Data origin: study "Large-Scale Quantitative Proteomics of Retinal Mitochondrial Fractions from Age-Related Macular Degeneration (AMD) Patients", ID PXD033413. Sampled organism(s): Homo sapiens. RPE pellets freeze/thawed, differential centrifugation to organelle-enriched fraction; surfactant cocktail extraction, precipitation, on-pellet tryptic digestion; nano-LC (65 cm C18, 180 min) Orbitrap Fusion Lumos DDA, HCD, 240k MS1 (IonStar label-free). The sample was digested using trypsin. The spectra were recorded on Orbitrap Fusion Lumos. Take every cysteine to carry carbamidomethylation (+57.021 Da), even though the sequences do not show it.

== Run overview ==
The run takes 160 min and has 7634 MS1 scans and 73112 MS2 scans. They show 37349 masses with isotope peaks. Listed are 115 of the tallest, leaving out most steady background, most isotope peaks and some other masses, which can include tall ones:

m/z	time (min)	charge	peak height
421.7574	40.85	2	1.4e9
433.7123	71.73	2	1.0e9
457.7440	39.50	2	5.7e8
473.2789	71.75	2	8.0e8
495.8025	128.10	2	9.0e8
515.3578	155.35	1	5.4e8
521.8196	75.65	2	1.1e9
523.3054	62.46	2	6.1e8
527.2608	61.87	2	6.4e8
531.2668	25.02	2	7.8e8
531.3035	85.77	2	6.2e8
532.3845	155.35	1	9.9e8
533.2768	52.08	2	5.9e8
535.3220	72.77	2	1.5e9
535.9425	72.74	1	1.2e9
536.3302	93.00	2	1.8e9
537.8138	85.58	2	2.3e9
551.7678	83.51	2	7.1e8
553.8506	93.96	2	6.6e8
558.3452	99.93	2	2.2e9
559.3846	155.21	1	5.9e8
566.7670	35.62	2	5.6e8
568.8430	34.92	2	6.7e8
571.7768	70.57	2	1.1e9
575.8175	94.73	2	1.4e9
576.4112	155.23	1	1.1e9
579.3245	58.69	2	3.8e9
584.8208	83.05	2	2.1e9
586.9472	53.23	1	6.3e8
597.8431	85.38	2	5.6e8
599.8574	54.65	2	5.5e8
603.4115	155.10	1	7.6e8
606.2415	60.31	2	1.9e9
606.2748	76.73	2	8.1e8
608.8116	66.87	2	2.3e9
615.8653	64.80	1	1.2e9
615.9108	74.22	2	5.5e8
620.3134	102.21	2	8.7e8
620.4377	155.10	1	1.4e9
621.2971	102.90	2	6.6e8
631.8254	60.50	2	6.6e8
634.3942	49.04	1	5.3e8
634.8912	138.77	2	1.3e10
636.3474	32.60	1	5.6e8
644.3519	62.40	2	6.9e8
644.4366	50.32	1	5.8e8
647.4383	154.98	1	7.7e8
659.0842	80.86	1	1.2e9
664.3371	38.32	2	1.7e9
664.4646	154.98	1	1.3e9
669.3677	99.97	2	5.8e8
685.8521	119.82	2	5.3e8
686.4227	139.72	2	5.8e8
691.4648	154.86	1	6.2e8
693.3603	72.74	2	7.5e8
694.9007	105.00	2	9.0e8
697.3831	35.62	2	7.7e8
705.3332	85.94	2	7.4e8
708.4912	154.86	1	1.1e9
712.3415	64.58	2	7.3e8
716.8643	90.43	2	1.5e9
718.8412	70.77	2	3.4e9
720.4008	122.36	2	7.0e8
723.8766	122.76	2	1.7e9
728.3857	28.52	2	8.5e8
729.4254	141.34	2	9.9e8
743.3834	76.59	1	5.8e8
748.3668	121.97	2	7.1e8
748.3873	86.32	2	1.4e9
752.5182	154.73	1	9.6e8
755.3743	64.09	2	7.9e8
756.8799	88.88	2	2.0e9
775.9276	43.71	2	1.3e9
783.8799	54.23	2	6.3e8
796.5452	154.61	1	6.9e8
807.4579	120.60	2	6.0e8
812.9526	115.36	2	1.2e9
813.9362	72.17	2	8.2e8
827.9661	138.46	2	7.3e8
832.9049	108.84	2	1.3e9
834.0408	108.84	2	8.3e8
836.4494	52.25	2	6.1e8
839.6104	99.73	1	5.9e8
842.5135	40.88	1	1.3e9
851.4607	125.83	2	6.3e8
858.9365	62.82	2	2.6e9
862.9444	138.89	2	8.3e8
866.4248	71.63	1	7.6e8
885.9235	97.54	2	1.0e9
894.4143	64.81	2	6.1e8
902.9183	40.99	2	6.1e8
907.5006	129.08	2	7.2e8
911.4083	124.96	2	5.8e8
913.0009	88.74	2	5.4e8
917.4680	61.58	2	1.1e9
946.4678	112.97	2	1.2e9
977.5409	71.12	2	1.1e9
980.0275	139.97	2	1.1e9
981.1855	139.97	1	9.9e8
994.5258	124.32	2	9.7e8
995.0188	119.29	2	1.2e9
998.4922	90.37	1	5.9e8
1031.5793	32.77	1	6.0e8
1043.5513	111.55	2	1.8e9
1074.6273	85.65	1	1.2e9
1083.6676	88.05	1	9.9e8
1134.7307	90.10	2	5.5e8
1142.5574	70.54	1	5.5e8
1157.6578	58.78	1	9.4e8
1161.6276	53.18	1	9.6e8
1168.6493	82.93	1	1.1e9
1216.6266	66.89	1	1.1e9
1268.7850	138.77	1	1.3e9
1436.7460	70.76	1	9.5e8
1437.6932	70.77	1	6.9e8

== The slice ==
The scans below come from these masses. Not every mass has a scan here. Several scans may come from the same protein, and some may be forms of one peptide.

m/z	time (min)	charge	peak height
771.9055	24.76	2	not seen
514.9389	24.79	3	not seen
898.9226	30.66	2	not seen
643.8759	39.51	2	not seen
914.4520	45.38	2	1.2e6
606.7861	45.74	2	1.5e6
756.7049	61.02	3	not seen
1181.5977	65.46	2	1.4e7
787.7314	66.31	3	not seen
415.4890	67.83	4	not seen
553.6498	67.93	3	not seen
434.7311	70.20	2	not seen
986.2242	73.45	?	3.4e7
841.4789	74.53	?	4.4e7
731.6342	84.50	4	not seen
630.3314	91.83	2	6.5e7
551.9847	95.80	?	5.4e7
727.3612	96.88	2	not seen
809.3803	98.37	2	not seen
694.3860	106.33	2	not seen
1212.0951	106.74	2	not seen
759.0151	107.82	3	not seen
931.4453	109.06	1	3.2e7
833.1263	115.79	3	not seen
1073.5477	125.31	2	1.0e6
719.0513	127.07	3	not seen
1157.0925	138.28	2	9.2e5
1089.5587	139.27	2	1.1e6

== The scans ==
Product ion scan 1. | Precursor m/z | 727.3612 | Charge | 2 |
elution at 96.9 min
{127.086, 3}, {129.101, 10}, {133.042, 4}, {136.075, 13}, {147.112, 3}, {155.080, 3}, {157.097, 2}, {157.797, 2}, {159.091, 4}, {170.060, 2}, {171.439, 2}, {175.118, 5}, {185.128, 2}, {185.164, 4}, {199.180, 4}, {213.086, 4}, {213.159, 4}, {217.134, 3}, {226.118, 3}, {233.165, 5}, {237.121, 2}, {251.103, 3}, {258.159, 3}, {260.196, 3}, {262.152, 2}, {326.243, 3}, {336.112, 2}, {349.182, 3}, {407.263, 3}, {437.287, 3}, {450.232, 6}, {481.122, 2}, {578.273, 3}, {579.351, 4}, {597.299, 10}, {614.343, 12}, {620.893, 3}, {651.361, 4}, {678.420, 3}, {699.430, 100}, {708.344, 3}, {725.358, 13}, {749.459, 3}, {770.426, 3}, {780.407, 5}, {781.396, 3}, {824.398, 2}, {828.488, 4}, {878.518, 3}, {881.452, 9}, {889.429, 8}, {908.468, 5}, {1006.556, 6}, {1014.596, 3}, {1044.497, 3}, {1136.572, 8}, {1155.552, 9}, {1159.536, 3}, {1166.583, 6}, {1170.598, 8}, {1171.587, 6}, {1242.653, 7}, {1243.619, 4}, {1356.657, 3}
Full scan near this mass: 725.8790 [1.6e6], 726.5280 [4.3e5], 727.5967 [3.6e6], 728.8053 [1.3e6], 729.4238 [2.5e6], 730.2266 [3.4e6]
Best match: VGMCEQAVTAFLK
Assignment confidence: fairly high
Next best: none
Interpreted peaks: 129.10 is a2, 133.04 is C(cam) immonium, 147.11 is y1, 157.10 is b2, 260.20 is y2, 407.26 is y3, 579.35 is y5, 678.42 is y6, 749.46 is y7, 1006.56 is y9, 1166.58 is y10

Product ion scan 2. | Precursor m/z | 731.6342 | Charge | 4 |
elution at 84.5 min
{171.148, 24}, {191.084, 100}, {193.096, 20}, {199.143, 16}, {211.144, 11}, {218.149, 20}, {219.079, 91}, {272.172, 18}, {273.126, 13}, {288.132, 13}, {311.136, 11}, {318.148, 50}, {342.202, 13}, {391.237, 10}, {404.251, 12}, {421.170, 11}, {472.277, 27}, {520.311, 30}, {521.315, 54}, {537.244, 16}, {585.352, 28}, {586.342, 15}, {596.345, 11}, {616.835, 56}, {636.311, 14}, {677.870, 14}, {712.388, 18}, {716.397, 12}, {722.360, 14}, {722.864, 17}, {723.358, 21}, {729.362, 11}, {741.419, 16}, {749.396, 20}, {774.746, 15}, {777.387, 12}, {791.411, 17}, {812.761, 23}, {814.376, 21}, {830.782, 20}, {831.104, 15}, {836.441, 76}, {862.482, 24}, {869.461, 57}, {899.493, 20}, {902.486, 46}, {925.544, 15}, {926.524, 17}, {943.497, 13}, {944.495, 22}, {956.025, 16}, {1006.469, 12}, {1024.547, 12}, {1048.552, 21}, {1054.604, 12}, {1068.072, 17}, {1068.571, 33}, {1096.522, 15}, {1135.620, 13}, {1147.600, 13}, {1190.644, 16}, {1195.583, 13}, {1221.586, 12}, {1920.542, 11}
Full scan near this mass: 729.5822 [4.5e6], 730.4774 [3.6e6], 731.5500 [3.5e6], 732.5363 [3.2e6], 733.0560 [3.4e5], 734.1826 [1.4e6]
Best match: SMVVADSVSHITQHLQHQALHSISVAK
Assignment confidence: high
Next best: none
Interpreted peaks: 171.15 is internal VV-CO, 191.08 is a2, 199.14 is internal VV, 218.15 is y2, 219.08 is b2, 318.15 is b3, 404.25 is y4, 712.39 is y19+++, 716.40 is y13++, 741.42 is y7, 812.76 is y22+++, 836.44 is y23+++, 869.46 is y24+++, 899.49 is y16++, 902.49 is y25+++, 925.54 is y9, 956.03 is y17++, 1024.55 is y18++, 1068.07 is y19++, 1068.57 is y19++ M+1, 1190.64 is y11, 1195.58 is b22-NH3++

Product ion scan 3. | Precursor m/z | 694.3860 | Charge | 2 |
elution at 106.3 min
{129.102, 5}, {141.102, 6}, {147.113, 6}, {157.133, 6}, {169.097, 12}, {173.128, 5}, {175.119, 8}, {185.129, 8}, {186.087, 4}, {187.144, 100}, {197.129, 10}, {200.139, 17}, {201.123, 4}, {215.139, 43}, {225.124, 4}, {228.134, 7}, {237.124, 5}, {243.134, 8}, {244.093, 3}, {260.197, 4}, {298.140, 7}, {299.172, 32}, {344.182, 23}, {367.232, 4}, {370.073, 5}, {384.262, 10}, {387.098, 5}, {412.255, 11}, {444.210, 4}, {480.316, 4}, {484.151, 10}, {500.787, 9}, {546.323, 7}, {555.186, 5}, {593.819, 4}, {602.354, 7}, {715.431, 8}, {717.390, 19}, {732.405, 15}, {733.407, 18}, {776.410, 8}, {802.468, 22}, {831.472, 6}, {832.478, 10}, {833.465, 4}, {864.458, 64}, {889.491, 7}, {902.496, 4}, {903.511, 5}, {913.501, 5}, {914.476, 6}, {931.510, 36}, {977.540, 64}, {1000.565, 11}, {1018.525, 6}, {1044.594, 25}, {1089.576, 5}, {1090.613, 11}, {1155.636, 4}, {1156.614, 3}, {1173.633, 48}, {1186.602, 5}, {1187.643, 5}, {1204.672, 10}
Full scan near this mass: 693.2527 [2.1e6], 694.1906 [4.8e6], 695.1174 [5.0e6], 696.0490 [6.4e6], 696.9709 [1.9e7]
Best match: TIEIESLNEVLK
Assignment confidence: high
Next best: none
Interpreted peaks: 129.10 is y1-H2O, 147.11 is y1, 173.13 is internal SL-CO, 187.14 is a2, 197.13 is b2-H2O, 200.14 is internal LN-CO, 201.12 is internal SL, 215.14 is b2, 225.12 is internal IE-H2O, 228.13 is internal LN, 243.13 is internal IE, 244.09 is internal NE, 260.20 is y2, 344.18 is b3, 444.21 is internal ESLN, 602.35 is y5, 715.43 is y6, 802.47 is y7, 913.50 is y8-H2O, 914.48 is y8-NH3, 931.51 is y8, 1044.59 is y9, 1155.64 is y10-H2O, 1156.61 is y10-NH3, 1173.63 is y10
Looks chimeric with: LANILFTQELAR, 2+, precursor 694.90. Ions: 175.12 is y1, 185.13 is b2, 299.17 is b3, 412.26 is b4, 717.39 is y6, 864.46 is y7, 977.54 is y8, 1204.67 is y10

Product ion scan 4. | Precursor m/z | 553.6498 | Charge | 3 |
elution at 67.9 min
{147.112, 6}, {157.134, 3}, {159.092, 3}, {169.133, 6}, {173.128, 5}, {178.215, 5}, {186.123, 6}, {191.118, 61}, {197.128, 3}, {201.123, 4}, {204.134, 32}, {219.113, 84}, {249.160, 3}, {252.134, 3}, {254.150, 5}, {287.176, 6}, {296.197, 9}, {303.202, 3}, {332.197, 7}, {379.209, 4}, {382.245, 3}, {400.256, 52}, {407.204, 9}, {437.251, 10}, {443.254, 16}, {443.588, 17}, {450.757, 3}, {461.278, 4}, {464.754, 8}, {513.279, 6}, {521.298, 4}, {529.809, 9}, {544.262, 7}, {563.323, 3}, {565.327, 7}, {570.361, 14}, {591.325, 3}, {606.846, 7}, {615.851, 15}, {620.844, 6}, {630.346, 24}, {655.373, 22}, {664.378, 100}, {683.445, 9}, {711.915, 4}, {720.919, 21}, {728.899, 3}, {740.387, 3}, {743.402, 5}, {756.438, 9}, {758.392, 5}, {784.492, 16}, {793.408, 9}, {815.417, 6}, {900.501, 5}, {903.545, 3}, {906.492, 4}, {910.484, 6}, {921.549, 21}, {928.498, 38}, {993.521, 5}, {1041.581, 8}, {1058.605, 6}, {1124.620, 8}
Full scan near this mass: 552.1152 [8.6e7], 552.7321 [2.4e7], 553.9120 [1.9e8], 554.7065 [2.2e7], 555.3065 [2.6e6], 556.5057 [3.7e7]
Best match: FALPTAHHTLGLPVGK
Assignment confidence: high
Next best: none
Interpreted peaks: 147.11 is y1, 169.13 is internal PV-CO, 186.12 is y2-H2O, 191.12 is a2, 197.13 is internal PV, 204.13 is y2, 219.11 is b2, 254.15 is internal PVG, 303.20 is y3, 332.20 is b3, 382.25 is y4-H2O, 400.26 is y4, 407.20 is internal PTAH, 443.25 is y13+++, 443.59 is y13+++ M+1, 461.28 is y9++, 521.30 is y10-NH3++, 529.81 is y10++, 544.26 is internal PTAHH, 565.33 is y11++, 570.36 is y6, 606.85 is y12-H2O++, 615.85 is y12++, 630.35 is b12++, 655.37 is y13-H2O++, 664.38 is y13++, 683.45 is y7, 711.92 is y14-H2O++, 720.92 is y14++, 756.44 is y15++, 784.49 is y8, 903.55 is y9-H2O, 921.55 is y9, 1041.58 is y10-NH3, 1058.61 is y10

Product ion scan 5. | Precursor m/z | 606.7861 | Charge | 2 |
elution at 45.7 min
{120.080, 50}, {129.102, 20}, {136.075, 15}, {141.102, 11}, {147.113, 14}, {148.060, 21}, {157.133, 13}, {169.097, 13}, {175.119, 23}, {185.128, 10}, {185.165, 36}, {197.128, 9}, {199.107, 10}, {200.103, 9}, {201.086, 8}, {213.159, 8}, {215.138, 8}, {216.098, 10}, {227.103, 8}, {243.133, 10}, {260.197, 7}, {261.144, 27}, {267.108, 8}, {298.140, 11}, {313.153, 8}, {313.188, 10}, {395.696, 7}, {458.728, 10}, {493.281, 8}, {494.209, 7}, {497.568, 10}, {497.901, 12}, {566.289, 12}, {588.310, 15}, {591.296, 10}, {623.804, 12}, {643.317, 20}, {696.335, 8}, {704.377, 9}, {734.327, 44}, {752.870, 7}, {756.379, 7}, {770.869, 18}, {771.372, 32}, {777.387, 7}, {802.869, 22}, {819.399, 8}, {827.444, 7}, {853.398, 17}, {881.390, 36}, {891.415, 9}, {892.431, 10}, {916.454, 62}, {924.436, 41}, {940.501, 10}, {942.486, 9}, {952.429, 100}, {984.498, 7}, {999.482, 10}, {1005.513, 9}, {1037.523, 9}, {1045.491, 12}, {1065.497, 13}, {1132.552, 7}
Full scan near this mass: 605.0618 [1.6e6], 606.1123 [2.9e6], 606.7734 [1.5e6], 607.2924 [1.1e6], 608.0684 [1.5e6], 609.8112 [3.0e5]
Best match: RVSSGSCFALE
Assignment confidence: fairly high
Next best: none
Interpreted peaks: 120.08 is F immonium, 148.06 is y1, 243.13 is y2-H2O, 261.14 is y2, 734.33 is b7, 853.40 is a8, 881.39 is b8, 924.44 is a9, 952.43 is b9

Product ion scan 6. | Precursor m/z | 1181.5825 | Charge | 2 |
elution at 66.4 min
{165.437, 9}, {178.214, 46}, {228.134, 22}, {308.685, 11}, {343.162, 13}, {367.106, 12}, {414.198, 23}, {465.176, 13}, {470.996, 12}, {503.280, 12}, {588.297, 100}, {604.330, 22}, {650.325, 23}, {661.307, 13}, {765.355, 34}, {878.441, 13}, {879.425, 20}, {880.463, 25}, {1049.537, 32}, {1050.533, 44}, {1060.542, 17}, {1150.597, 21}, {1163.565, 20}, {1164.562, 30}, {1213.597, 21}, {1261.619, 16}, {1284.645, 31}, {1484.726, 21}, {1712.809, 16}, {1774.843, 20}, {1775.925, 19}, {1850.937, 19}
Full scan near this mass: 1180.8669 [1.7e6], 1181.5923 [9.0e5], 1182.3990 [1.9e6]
Best match: NLDAVHDITVAYPHN[Deamidated]IPQSEK
Assignment confidence: fairly high
Next best: none
Interpreted peaks: 228.13 is b2, 343.16 is b3, 414.20 is b4, 588.30 is y5, 650.33 is b6, 765.36 is b7, 878.44 is b8, 879.43 is b16-NH3++, 1050.53 is y9, 1060.54 is b10-H2O, 1213.60 is y10, 1284.65 is y11, 1484.73 is y13, 1774.84 is b16

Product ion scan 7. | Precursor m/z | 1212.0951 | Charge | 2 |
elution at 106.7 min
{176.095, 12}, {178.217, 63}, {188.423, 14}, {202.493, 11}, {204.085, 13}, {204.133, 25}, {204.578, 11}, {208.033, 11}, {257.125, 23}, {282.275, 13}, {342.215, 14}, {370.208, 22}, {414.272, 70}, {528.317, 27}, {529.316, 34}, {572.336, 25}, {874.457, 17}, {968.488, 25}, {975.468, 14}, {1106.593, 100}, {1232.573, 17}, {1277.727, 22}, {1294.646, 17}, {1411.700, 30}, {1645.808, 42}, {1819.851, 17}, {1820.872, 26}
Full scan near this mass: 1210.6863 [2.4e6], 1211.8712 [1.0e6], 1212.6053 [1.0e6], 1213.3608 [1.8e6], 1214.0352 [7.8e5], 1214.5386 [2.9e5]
Best match: AANLYASSPHSDFLDYVSAPIGK
Assignment confidence: fairly high
Next best: none
Interpreted peaks: 204.13 is y2, 257.13 is b3, 370.21 is b4, 414.27 is y4, 572.34 is y6, 1411.70 is y13, 1645.81 is y15, 1819.85 is y17

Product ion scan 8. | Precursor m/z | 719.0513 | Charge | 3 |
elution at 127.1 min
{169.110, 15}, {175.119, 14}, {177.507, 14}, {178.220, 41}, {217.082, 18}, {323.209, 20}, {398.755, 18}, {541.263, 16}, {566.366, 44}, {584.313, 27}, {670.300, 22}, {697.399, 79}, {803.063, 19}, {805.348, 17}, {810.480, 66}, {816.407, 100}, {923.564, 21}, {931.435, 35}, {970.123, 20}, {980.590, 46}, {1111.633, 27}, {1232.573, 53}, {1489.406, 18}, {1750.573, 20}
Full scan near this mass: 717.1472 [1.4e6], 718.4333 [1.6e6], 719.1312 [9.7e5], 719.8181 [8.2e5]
Best match: NRELAILLGMLDPAEKDEK
Assignment confidence: fairly high
Next best: none
Interpreted peaks: 541.26 is internal PAEKD, 584.31 is b5, 670.30 is internal PAEKDE, 697.40 is b6, 810.48 is b7, 816.41 is y7, 923.56 is b8, 931.44 is y8, 980.59 is b9, 1111.63 is b10, 1232.57 is y11

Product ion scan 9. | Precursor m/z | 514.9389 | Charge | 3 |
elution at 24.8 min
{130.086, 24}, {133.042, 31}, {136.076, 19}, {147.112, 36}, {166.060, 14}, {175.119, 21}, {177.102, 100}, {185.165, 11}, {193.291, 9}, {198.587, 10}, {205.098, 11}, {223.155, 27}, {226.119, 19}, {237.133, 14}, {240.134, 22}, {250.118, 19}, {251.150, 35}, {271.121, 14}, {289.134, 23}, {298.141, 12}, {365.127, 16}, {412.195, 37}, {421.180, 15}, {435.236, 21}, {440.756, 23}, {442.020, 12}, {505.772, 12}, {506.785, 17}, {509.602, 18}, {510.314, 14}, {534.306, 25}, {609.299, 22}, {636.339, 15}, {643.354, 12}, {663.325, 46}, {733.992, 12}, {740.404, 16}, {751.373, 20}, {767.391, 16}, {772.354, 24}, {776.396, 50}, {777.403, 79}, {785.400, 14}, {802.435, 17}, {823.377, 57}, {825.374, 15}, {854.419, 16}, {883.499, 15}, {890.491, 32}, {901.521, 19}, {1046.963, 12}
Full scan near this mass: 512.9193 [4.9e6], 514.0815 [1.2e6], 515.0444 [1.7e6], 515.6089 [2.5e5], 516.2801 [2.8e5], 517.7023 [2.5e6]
Best match: RKPQEQLLECNK
Assignment confidence: fairly high
Next best: none
Interpreted peaks: 130.09 is y1-NH3, 133.04 is C(cam) immonium, 147.11 is y1, 421.18 is y3, 440.76 is b7++, 510.31 is b4, 663.33 is y5, 776.40 is y6

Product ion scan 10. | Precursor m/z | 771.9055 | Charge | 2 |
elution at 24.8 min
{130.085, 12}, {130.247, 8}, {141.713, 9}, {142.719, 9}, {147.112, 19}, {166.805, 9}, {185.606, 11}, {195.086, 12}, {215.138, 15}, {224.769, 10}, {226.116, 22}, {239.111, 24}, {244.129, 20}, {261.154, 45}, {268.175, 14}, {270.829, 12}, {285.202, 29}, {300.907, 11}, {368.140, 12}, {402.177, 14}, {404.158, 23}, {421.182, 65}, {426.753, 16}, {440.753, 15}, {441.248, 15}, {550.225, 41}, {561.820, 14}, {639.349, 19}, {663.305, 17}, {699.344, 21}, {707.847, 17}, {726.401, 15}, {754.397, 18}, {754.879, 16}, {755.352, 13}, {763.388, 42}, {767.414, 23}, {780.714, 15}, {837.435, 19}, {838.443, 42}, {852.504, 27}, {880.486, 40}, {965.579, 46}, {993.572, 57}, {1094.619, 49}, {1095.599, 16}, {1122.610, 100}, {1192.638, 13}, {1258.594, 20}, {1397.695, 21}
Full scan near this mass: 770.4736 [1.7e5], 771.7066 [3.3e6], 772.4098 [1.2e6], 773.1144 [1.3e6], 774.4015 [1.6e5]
The same neutral mass as scan 9, in a different charge state and at about the same time. Shared peaks include that scan's b7++, y1 and y3.
Best match: RKPQEQLLECNK
Assignment confidence: high
Next best: none
Interpreted peaks: 130.09 is y1-NH3, 147.11 is y1, 226.12 is internal PQ, 244.13 is y2-NH3, 261.15 is y2, 268.18 is b2-NH3, 285.20 is b2, 404.16 is y3-NH3, 421.18 is y3, 440.75 is b7++, 550.23 is y4, 561.82 is b9++, 639.35 is b5, 663.31 is y5, 763.39 is prec-NH3++, 767.41 is b6, 880.49 is b7, 965.58 is a8, 993.57 is b8, 1094.62 is a9, 1122.61 is b9, 1258.59 is y10

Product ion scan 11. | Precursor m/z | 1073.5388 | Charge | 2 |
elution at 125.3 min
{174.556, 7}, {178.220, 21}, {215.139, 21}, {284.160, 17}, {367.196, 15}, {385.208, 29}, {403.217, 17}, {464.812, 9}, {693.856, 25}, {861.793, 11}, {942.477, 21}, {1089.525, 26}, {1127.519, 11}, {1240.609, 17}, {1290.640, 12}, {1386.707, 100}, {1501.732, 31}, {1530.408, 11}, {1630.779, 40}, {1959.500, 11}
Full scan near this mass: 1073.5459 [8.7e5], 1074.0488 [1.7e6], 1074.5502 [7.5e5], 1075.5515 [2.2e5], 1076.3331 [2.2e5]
Best match: ITSTIEDPSIFGHVEEMLK
Assignment confidence: fairly high
Next best: none
Interpreted peaks: 215.14 is b2, 284.16 is b3-H2O, 385.21 is b4-H2O, 403.22 is b4, 693.86 is y12++, 942.48 is y8, 1089.53 is y9, 1386.71 is y12, 1501.73 is y13, 1630.78 is y14

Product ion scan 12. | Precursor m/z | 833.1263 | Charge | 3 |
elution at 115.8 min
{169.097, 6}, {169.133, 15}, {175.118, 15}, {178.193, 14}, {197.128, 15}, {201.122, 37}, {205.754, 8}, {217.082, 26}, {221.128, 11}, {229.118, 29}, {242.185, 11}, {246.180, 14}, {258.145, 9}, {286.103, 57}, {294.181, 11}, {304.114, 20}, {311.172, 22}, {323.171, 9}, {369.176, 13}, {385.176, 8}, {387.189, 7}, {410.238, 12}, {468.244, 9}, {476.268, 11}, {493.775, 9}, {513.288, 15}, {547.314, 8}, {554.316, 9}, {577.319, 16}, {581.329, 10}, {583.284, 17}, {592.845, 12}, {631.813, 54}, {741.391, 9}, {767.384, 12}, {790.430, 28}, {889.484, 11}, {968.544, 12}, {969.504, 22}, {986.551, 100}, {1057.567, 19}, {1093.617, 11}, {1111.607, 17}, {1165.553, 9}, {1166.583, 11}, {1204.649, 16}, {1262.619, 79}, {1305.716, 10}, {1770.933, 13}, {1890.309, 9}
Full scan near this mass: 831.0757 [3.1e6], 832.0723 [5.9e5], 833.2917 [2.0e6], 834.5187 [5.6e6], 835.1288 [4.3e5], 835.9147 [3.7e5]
Best match: no peptide assigned

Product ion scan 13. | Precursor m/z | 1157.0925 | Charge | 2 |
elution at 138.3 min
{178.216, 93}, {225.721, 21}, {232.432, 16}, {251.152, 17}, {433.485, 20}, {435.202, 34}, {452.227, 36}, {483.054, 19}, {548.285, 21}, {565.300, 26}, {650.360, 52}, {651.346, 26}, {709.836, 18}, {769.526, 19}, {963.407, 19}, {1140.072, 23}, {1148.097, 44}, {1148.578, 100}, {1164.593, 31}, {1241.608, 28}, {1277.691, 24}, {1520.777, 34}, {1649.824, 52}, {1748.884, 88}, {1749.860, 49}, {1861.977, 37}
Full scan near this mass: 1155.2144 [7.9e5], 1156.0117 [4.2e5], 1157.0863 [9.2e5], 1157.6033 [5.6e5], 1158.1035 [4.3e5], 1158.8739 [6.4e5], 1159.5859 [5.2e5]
Best match: QSVHIVENEIQASIDQIFSR
Assignment confidence: fairly high
Next best: none
Interpreted peaks: 251.15 is internal HI, 435.20 is b4-NH3, 452.23 is b4, 548.29 is b5-NH3, 650.36 is y5, 1148.10 is prec-H2O++, 1148.58 is prec-NH3++, 1164.59 is y10, 1277.69 is y11, 1520.78 is y13, 1649.82 is y14, 1748.88 is y15, 1861.98 is y16

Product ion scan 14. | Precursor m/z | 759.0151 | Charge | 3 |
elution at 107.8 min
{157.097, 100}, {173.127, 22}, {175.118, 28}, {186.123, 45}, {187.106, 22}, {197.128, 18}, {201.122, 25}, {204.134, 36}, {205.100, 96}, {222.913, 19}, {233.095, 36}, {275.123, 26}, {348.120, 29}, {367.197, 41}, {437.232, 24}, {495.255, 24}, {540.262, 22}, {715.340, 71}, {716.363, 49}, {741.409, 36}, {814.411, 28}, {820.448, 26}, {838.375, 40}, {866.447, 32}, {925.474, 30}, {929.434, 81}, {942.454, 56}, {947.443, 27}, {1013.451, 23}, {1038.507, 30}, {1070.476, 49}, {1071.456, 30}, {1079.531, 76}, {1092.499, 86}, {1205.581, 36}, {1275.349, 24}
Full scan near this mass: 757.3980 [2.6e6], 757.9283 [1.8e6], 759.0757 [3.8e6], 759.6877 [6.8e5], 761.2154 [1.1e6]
Best match: TMDFGKFDQIYDVGYQYGK
Assignment confidence: high
Next best: none
Interpreted peaks: 157.10 is internal VG, 186.12 is y2-H2O, 187.11 is y2-NH3, 204.13 is y2, 205.10 is a2, 233.10 is b2, 348.12 is b3, 367.20 is y3, 495.26 is y4, 715.34 is y6, 814.41 is y7, 929.43 is y8, 1092.50 is y9, 1205.58 is y10

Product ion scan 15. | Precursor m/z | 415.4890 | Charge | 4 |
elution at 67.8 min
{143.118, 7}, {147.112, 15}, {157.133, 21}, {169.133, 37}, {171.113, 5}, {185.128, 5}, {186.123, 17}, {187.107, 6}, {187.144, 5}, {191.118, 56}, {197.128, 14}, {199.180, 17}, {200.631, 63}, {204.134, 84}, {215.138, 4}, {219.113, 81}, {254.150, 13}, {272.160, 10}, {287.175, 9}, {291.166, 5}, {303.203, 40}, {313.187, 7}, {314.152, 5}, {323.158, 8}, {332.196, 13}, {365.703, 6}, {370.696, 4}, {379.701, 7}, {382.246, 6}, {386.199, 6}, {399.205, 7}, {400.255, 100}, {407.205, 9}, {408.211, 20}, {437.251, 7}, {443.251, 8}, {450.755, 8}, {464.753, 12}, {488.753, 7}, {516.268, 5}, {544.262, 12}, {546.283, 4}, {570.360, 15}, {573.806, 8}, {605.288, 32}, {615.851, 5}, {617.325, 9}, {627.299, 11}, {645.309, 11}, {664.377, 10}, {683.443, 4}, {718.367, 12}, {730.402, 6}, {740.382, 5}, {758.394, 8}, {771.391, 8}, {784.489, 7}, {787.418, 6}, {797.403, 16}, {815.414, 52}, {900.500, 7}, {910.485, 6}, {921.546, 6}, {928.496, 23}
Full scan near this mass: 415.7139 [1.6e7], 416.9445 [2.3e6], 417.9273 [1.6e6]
Same neutral mass as scan 4, at another charge and at about the same time. The peaks in common include scan 4's y4, y6, y7, y8, y9, y12++, y13++ and y13+++.
Best match: FALPTAHHTLGLPVGK
Assignment confidence: high
Next best: none
Interpreted peaks: 143.12 is internal LG-CO, 147.11 is y1, 157.13 is internal AL-CO, 169.13 is internal PV-CO, 171.11 is internal LG, 185.13 is internal AL, 186.12 is y2-H2O, 187.11 is y2-NH3, 187.14 is internal TL-CO, 191.12 is a2, 197.13 is internal PV, 200.63 is y4++, 204.13 is y2, 215.14 is internal TL, 219.11 is b2, 254.15 is internal PVG, 272.16 is internal TLG, 303.20 is y3, 332.20 is b3, 382.25 is y4-H2O, 400.26 is y4, 407.21 is internal PTAH, 443.25 is y13+++, 488.75 is b9++, 544.26 is internal PTAHH, 570.36 is y6, 573.81 is b11++, 615.85 is y12++, 645.31 is internal PTAHHT, 664.38 is y13++, 683.44 is y7, 784.49 is y8, 921.55 is y9

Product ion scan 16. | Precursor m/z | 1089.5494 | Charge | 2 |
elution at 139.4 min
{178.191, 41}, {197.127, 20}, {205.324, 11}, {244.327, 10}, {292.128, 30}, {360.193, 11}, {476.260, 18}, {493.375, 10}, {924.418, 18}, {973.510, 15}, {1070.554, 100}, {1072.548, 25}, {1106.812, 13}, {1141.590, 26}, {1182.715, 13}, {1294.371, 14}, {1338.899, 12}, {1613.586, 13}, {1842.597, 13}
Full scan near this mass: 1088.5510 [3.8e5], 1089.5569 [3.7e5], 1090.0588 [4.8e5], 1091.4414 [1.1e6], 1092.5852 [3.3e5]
Best match: YQLPVYCLAPPINMIEEK
Assignment confidence: fairly high
Next best: none
Interpreted peaks: 197.13 is internal PV, 292.13 is b2, 360.19 is internal PVY, 924.42 is b7, 973.51 is y8, 1070.55 is y9, 1141.59 is y10

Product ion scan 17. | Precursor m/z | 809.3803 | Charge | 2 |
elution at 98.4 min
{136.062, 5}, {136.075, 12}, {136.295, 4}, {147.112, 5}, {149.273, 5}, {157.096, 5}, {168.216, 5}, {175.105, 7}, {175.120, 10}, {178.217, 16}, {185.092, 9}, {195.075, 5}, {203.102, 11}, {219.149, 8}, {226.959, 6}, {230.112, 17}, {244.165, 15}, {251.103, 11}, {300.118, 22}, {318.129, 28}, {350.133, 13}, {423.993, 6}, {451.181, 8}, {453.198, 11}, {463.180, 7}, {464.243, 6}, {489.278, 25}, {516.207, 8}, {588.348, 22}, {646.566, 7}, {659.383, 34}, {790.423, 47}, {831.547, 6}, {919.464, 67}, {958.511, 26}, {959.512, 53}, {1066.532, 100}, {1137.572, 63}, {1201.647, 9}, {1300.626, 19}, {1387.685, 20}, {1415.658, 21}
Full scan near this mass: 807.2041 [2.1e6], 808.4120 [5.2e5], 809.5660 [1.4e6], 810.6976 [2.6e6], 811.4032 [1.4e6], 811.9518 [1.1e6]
Best match: TTDYAFEMAVSNIR
Assignment confidence: high
Next best: none
Interpreted peaks: 136.08 is Y immonium, 175.11 is a2, 175.12 is y1, 185.09 is b2-H2O, 203.10 is b2, 300.12 is b3-H2O, 318.13 is b3, 350.13 is internal DYA, 451.18 is internal TDYA, 463.18 is b4-H2O, 489.28 is y4, 588.35 is y5, 659.38 is y6, 790.42 is y7, 919.46 is y8, 1066.53 is y9, 1137.57 is y10, 1300.63 is y11, 1415.66 is y12

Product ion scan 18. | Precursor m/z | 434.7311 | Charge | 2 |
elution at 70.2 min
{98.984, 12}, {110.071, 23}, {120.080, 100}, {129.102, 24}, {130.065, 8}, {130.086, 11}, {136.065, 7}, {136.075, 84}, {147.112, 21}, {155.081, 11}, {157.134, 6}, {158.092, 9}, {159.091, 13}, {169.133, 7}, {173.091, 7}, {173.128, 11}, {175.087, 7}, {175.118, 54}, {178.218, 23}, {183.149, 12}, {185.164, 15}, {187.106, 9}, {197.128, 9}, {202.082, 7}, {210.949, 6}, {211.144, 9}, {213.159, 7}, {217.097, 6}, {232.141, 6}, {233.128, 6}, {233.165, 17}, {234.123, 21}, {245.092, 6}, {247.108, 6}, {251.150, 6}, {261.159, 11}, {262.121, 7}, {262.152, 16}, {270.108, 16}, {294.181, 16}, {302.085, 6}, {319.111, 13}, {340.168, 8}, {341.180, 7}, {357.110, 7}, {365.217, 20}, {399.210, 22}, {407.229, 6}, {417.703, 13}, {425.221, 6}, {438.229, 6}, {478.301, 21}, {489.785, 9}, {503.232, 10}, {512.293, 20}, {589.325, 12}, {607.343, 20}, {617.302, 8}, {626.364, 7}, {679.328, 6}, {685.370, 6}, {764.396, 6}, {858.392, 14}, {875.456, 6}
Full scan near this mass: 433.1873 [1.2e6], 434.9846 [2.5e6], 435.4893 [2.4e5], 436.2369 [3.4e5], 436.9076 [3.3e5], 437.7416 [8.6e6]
Best match: NFEIAFK
Assignment confidence: high
Next best: none
Interpreted peaks: 120.08 is F immonium, 129.10 is y1-H2O, 130.09 is y1-NH3, 147.11 is y1, 234.12 is a2, 245.09 is b2-NH3, 262.12 is b2, 294.18 is y2, 365.22 is y3, 478.30 is y4, 607.34 is y5

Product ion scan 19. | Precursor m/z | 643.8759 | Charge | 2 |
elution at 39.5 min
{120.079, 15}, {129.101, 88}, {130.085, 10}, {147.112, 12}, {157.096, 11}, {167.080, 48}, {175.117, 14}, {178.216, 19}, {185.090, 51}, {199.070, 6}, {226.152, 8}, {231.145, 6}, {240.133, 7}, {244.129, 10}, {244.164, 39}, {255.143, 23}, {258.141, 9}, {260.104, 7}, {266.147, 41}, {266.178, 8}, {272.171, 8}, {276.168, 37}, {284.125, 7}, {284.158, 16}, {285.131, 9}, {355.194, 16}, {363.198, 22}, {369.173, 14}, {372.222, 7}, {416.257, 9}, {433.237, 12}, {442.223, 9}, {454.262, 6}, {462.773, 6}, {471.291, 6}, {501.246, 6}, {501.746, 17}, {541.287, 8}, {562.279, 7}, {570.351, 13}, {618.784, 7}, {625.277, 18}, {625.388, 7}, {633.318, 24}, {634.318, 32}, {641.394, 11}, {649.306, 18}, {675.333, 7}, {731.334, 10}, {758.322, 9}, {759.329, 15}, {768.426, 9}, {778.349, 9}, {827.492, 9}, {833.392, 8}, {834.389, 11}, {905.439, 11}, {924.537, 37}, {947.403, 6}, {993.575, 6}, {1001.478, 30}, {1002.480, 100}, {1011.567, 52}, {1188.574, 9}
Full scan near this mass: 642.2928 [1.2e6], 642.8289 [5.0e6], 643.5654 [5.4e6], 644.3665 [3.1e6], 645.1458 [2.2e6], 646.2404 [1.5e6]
Best match: FKSPSVAVVQPK
Assignment confidence: high
Next best: none
Interpreted peaks: 120.08 is F immonium, 129.10 is y1-H2O, 130.09 is y1-NH3, 147.11 is y1, 226.15 is y2-H2O, 240.13 is internal SVA-H2O, 244.16 is y2, 258.14 is internal SVA, 266.15 is internal PSV-H2O, 276.17 is b2, 284.16 is internal PSV, 355.19 is y3-NH3, 363.20 is b3, 372.22 is y3, 454.26 is y4-NH3, 462.77 is y9++, 471.29 is y4, 570.35 is y5, 641.39 is y6, 827.49 is y8, 924.54 is y9, 993.58 is y10-H2O, 1011.57 is y10

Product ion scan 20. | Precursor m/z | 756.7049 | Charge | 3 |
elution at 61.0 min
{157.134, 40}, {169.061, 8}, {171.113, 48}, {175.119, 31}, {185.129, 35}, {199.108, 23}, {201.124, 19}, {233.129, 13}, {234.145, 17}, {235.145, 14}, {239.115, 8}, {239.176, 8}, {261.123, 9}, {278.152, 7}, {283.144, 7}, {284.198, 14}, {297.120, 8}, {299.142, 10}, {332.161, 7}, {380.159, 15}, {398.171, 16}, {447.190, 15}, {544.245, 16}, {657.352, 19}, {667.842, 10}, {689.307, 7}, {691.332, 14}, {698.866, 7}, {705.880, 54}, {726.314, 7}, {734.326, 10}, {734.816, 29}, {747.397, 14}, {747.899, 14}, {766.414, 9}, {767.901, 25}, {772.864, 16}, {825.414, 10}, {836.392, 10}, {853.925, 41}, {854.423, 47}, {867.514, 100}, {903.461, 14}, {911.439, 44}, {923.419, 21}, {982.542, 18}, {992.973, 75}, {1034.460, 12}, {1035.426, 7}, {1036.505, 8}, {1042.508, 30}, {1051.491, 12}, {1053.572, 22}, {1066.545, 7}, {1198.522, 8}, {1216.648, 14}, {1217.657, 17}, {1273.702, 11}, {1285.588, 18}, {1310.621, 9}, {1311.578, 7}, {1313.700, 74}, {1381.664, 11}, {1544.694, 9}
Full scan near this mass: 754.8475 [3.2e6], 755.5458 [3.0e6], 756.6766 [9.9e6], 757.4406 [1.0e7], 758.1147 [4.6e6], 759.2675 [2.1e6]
Best match: ALVYDGDTVSVHRPSFYADR
Assignment confidence: fairly high
Next best: none
Interpreted peaks: 157.13 is a2, 175.12 is y1, 185.13 is b2, 284.20 is b3, 332.16 is internal PSF, 667.84 is y11++, 767.90 is y13++, 825.41 is y14++, 853.93 is y15++, 854.42 is y15++ M+1, 911.44 is y16++, 992.97 is y17++, 1042.51 is y18++

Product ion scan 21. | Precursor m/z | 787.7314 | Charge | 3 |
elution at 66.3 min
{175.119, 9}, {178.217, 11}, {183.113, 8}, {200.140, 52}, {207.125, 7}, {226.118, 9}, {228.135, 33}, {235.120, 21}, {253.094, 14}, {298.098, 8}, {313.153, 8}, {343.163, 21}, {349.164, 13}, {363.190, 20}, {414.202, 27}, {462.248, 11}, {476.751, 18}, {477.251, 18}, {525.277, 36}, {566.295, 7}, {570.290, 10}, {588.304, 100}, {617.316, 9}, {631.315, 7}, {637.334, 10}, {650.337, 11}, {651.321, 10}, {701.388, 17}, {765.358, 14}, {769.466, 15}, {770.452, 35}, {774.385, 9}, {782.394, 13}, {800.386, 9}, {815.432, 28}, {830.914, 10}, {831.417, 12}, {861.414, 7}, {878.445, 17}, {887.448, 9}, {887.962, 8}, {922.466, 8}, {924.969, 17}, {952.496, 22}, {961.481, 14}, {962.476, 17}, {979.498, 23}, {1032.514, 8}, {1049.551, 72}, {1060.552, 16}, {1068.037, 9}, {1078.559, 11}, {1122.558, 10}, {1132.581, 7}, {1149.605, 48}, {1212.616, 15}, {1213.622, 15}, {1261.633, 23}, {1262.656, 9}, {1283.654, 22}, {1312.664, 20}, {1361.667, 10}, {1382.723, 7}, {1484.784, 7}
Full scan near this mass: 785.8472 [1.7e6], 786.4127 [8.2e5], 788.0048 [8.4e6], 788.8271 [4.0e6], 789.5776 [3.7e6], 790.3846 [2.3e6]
Relative to scan 6, this peptide measures about 0.98 Da lighter. Shared peaks include that scan's b2, b3, b4, b6, b7, b8 and y5. Moved by the same mass: scan 6's y9 to 1049.55, y10 to 1212.62, y11 to 1283.65.
Best match: NLDAVHDITVAYPHNIPQSEK
Assignment confidence: high
Next best: none
Interpreted peaks: 200.14 is a2, 207.13 is internal PH-CO, 228.14 is b2, 235.12 is internal PH, 253.09 is internal HD, 313.15 is internal PQS, 343.16 is b3, 349.16 is internal PHN, 363.19 is y3, 414.20 is b4, 462.25 is internal PHNI, 476.75 is y8++, 477.25 is y8++ M+1, 525.28 is y9++, 566.30 is b11-H2O++, 570.29 is y5-H2O, 588.30 is y5, 650.34 is b6, 701.39 is y6, 765.36 is b7, 815.43 is y7, 830.91 is b15++, 831.42 is b15++ M+1, 861.41 is b8-NH3, 878.45 is b8, 887.45 is b16++, 924.97 is y16++, 952.50 is y8, 961.48 is b9-H2O, 962.48 is b9-NH3, 979.50 is b9, 1032.51 is y9-NH3, 1049.55 is y9, 1060.55 is b10-H2O, 1078.56 is b10, 1132.58 is b11-NH3, 1149.61 is b11, 1212.62 is y10, 1213.62 is y10 M+1, 1283.65 is y11, 1312.66 is b12, 1382.72 is y12

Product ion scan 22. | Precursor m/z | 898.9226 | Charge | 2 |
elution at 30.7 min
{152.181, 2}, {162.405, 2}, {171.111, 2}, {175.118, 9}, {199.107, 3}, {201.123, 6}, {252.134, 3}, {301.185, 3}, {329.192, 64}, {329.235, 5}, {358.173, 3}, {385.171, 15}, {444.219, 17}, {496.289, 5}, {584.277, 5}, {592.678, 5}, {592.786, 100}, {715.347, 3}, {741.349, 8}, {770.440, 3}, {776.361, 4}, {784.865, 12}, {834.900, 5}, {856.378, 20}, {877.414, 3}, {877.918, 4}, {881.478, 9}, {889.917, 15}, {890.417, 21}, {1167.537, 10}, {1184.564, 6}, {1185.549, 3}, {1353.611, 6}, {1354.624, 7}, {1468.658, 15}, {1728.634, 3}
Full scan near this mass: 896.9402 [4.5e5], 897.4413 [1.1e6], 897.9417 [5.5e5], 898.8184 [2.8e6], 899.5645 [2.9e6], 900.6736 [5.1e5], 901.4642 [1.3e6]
Best match: EVPTADPTGVDRDDGPR
Assignment confidence: fairly high
Next best: none
Interpreted peaks: 171.11 is internal PT-CO, 175.12 is y1, 199.11 is internal PT, 201.12 is a2, 329.19 is y3, 385.17 is internal PTAD, 444.22 is y4, 584.28 is y11-NH3++, 592.79 is y11++, 715.35 is y6, 776.36 is y15-NH3++, 784.87 is y15++, 889.92 is prec-H2O++, 890.42 is prec-NH3++, 1167.54 is y11-NH3, 1184.56 is y11, 1468.66 is b14

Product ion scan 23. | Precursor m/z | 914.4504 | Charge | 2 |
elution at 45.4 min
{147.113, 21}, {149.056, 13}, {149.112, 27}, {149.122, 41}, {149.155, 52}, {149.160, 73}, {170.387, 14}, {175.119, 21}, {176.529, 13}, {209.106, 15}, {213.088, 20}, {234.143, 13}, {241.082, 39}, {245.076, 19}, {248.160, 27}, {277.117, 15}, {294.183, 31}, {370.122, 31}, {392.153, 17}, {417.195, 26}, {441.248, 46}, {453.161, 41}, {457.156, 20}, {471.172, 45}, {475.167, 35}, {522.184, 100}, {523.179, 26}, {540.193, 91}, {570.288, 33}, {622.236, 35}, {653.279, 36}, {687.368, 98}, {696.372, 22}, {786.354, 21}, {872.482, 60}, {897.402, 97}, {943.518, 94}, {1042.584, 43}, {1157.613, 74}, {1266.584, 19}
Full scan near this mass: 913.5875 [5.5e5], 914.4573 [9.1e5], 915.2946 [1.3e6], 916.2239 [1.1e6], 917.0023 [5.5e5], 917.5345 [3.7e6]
Best match: [Glu->pyro-Glu]-EEETSIDVAGKPNEVTK
Assignment confidence: medium
Next best: none
Interpreted peaks: 147.11 is y1, 213.09 is a2, 241.08 is b2, 248.16 is y2, 370.12 is b3, 417.20 is internal TSID, 453.16 is b4-H2O, 471.17 is b4, 540.19 is b5-H2O, 653.28 is b6-H2O, 687.37 is y6, 872.48 is y8, 943.52 is y9, 1042.58 is y10, 1157.61 is y11

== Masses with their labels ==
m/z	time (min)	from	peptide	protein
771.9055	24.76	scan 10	RKPQEQLLECNK	SLC2A12
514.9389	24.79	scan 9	RKPQEQLLECNK	SLC2A12
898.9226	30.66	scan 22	EVPTADPTGVDRDDGPR	LRATD2
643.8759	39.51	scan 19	FKSPSVAVVQPK	SLC25A12
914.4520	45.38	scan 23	[Glu->pyro-Glu]-EEETSIDVAGKPNEVTK (uncertain)	SLC16A1, if the peptide is right
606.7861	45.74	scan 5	RVSSGSCFALE	MTCH1
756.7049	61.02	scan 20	ALVYDGDTVSVHRPSFYADR	PIP5K1B
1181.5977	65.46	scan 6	NLDAVHDITVAYPHN[Deamidated]IPQSEK	LCLAT1
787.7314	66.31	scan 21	NLDAVHDITVAYPHNIPQSEK	LCLAT1
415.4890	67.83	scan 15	FALPTAHHTLGLPVGK	CYB5R1
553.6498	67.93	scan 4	FALPTAHHTLGLPVGK	CYB5R1
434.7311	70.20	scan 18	NFEIAFK	MICU1
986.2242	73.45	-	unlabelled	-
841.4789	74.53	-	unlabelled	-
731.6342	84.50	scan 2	SMVVADSVSHITQHLQHQALHSISVAK	WASHC4
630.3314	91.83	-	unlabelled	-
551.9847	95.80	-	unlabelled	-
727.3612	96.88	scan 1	VGMCEQAVTAFLK	WDR35
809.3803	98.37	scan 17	TTDYAFEMAVSNIR	ADHFE1
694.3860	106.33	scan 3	TIEIESLNEVLK	GOLGA4
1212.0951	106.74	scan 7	AANLYASSPHSDFLDYVSAPIGK	ADHFE1
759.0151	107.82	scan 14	TMDFGKFDQIYDVGYQYGK	PNPLA6
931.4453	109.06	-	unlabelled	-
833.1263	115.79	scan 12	unlabelled	-
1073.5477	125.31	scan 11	ITSTIEDPSIFGHVEEMLK	ACSS3
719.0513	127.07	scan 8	NRELAILLGMLDPAEKDEK	PRDX6
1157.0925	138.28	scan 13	QSVHIVENEIQASIDQIFSR	GOSR2
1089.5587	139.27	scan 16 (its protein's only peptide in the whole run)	YQLPVYCLAPPINMIEEK	UBTD2 (rests on one peptide)

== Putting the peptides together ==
- Scans 7 and 17: 2 peptides of Hydroxyacid-oxoacid transhydrogenase, mitochondrial (ADHFE1, Q8IWW8). These scans cover residues 42-55 and 148-170 of its 467 residues.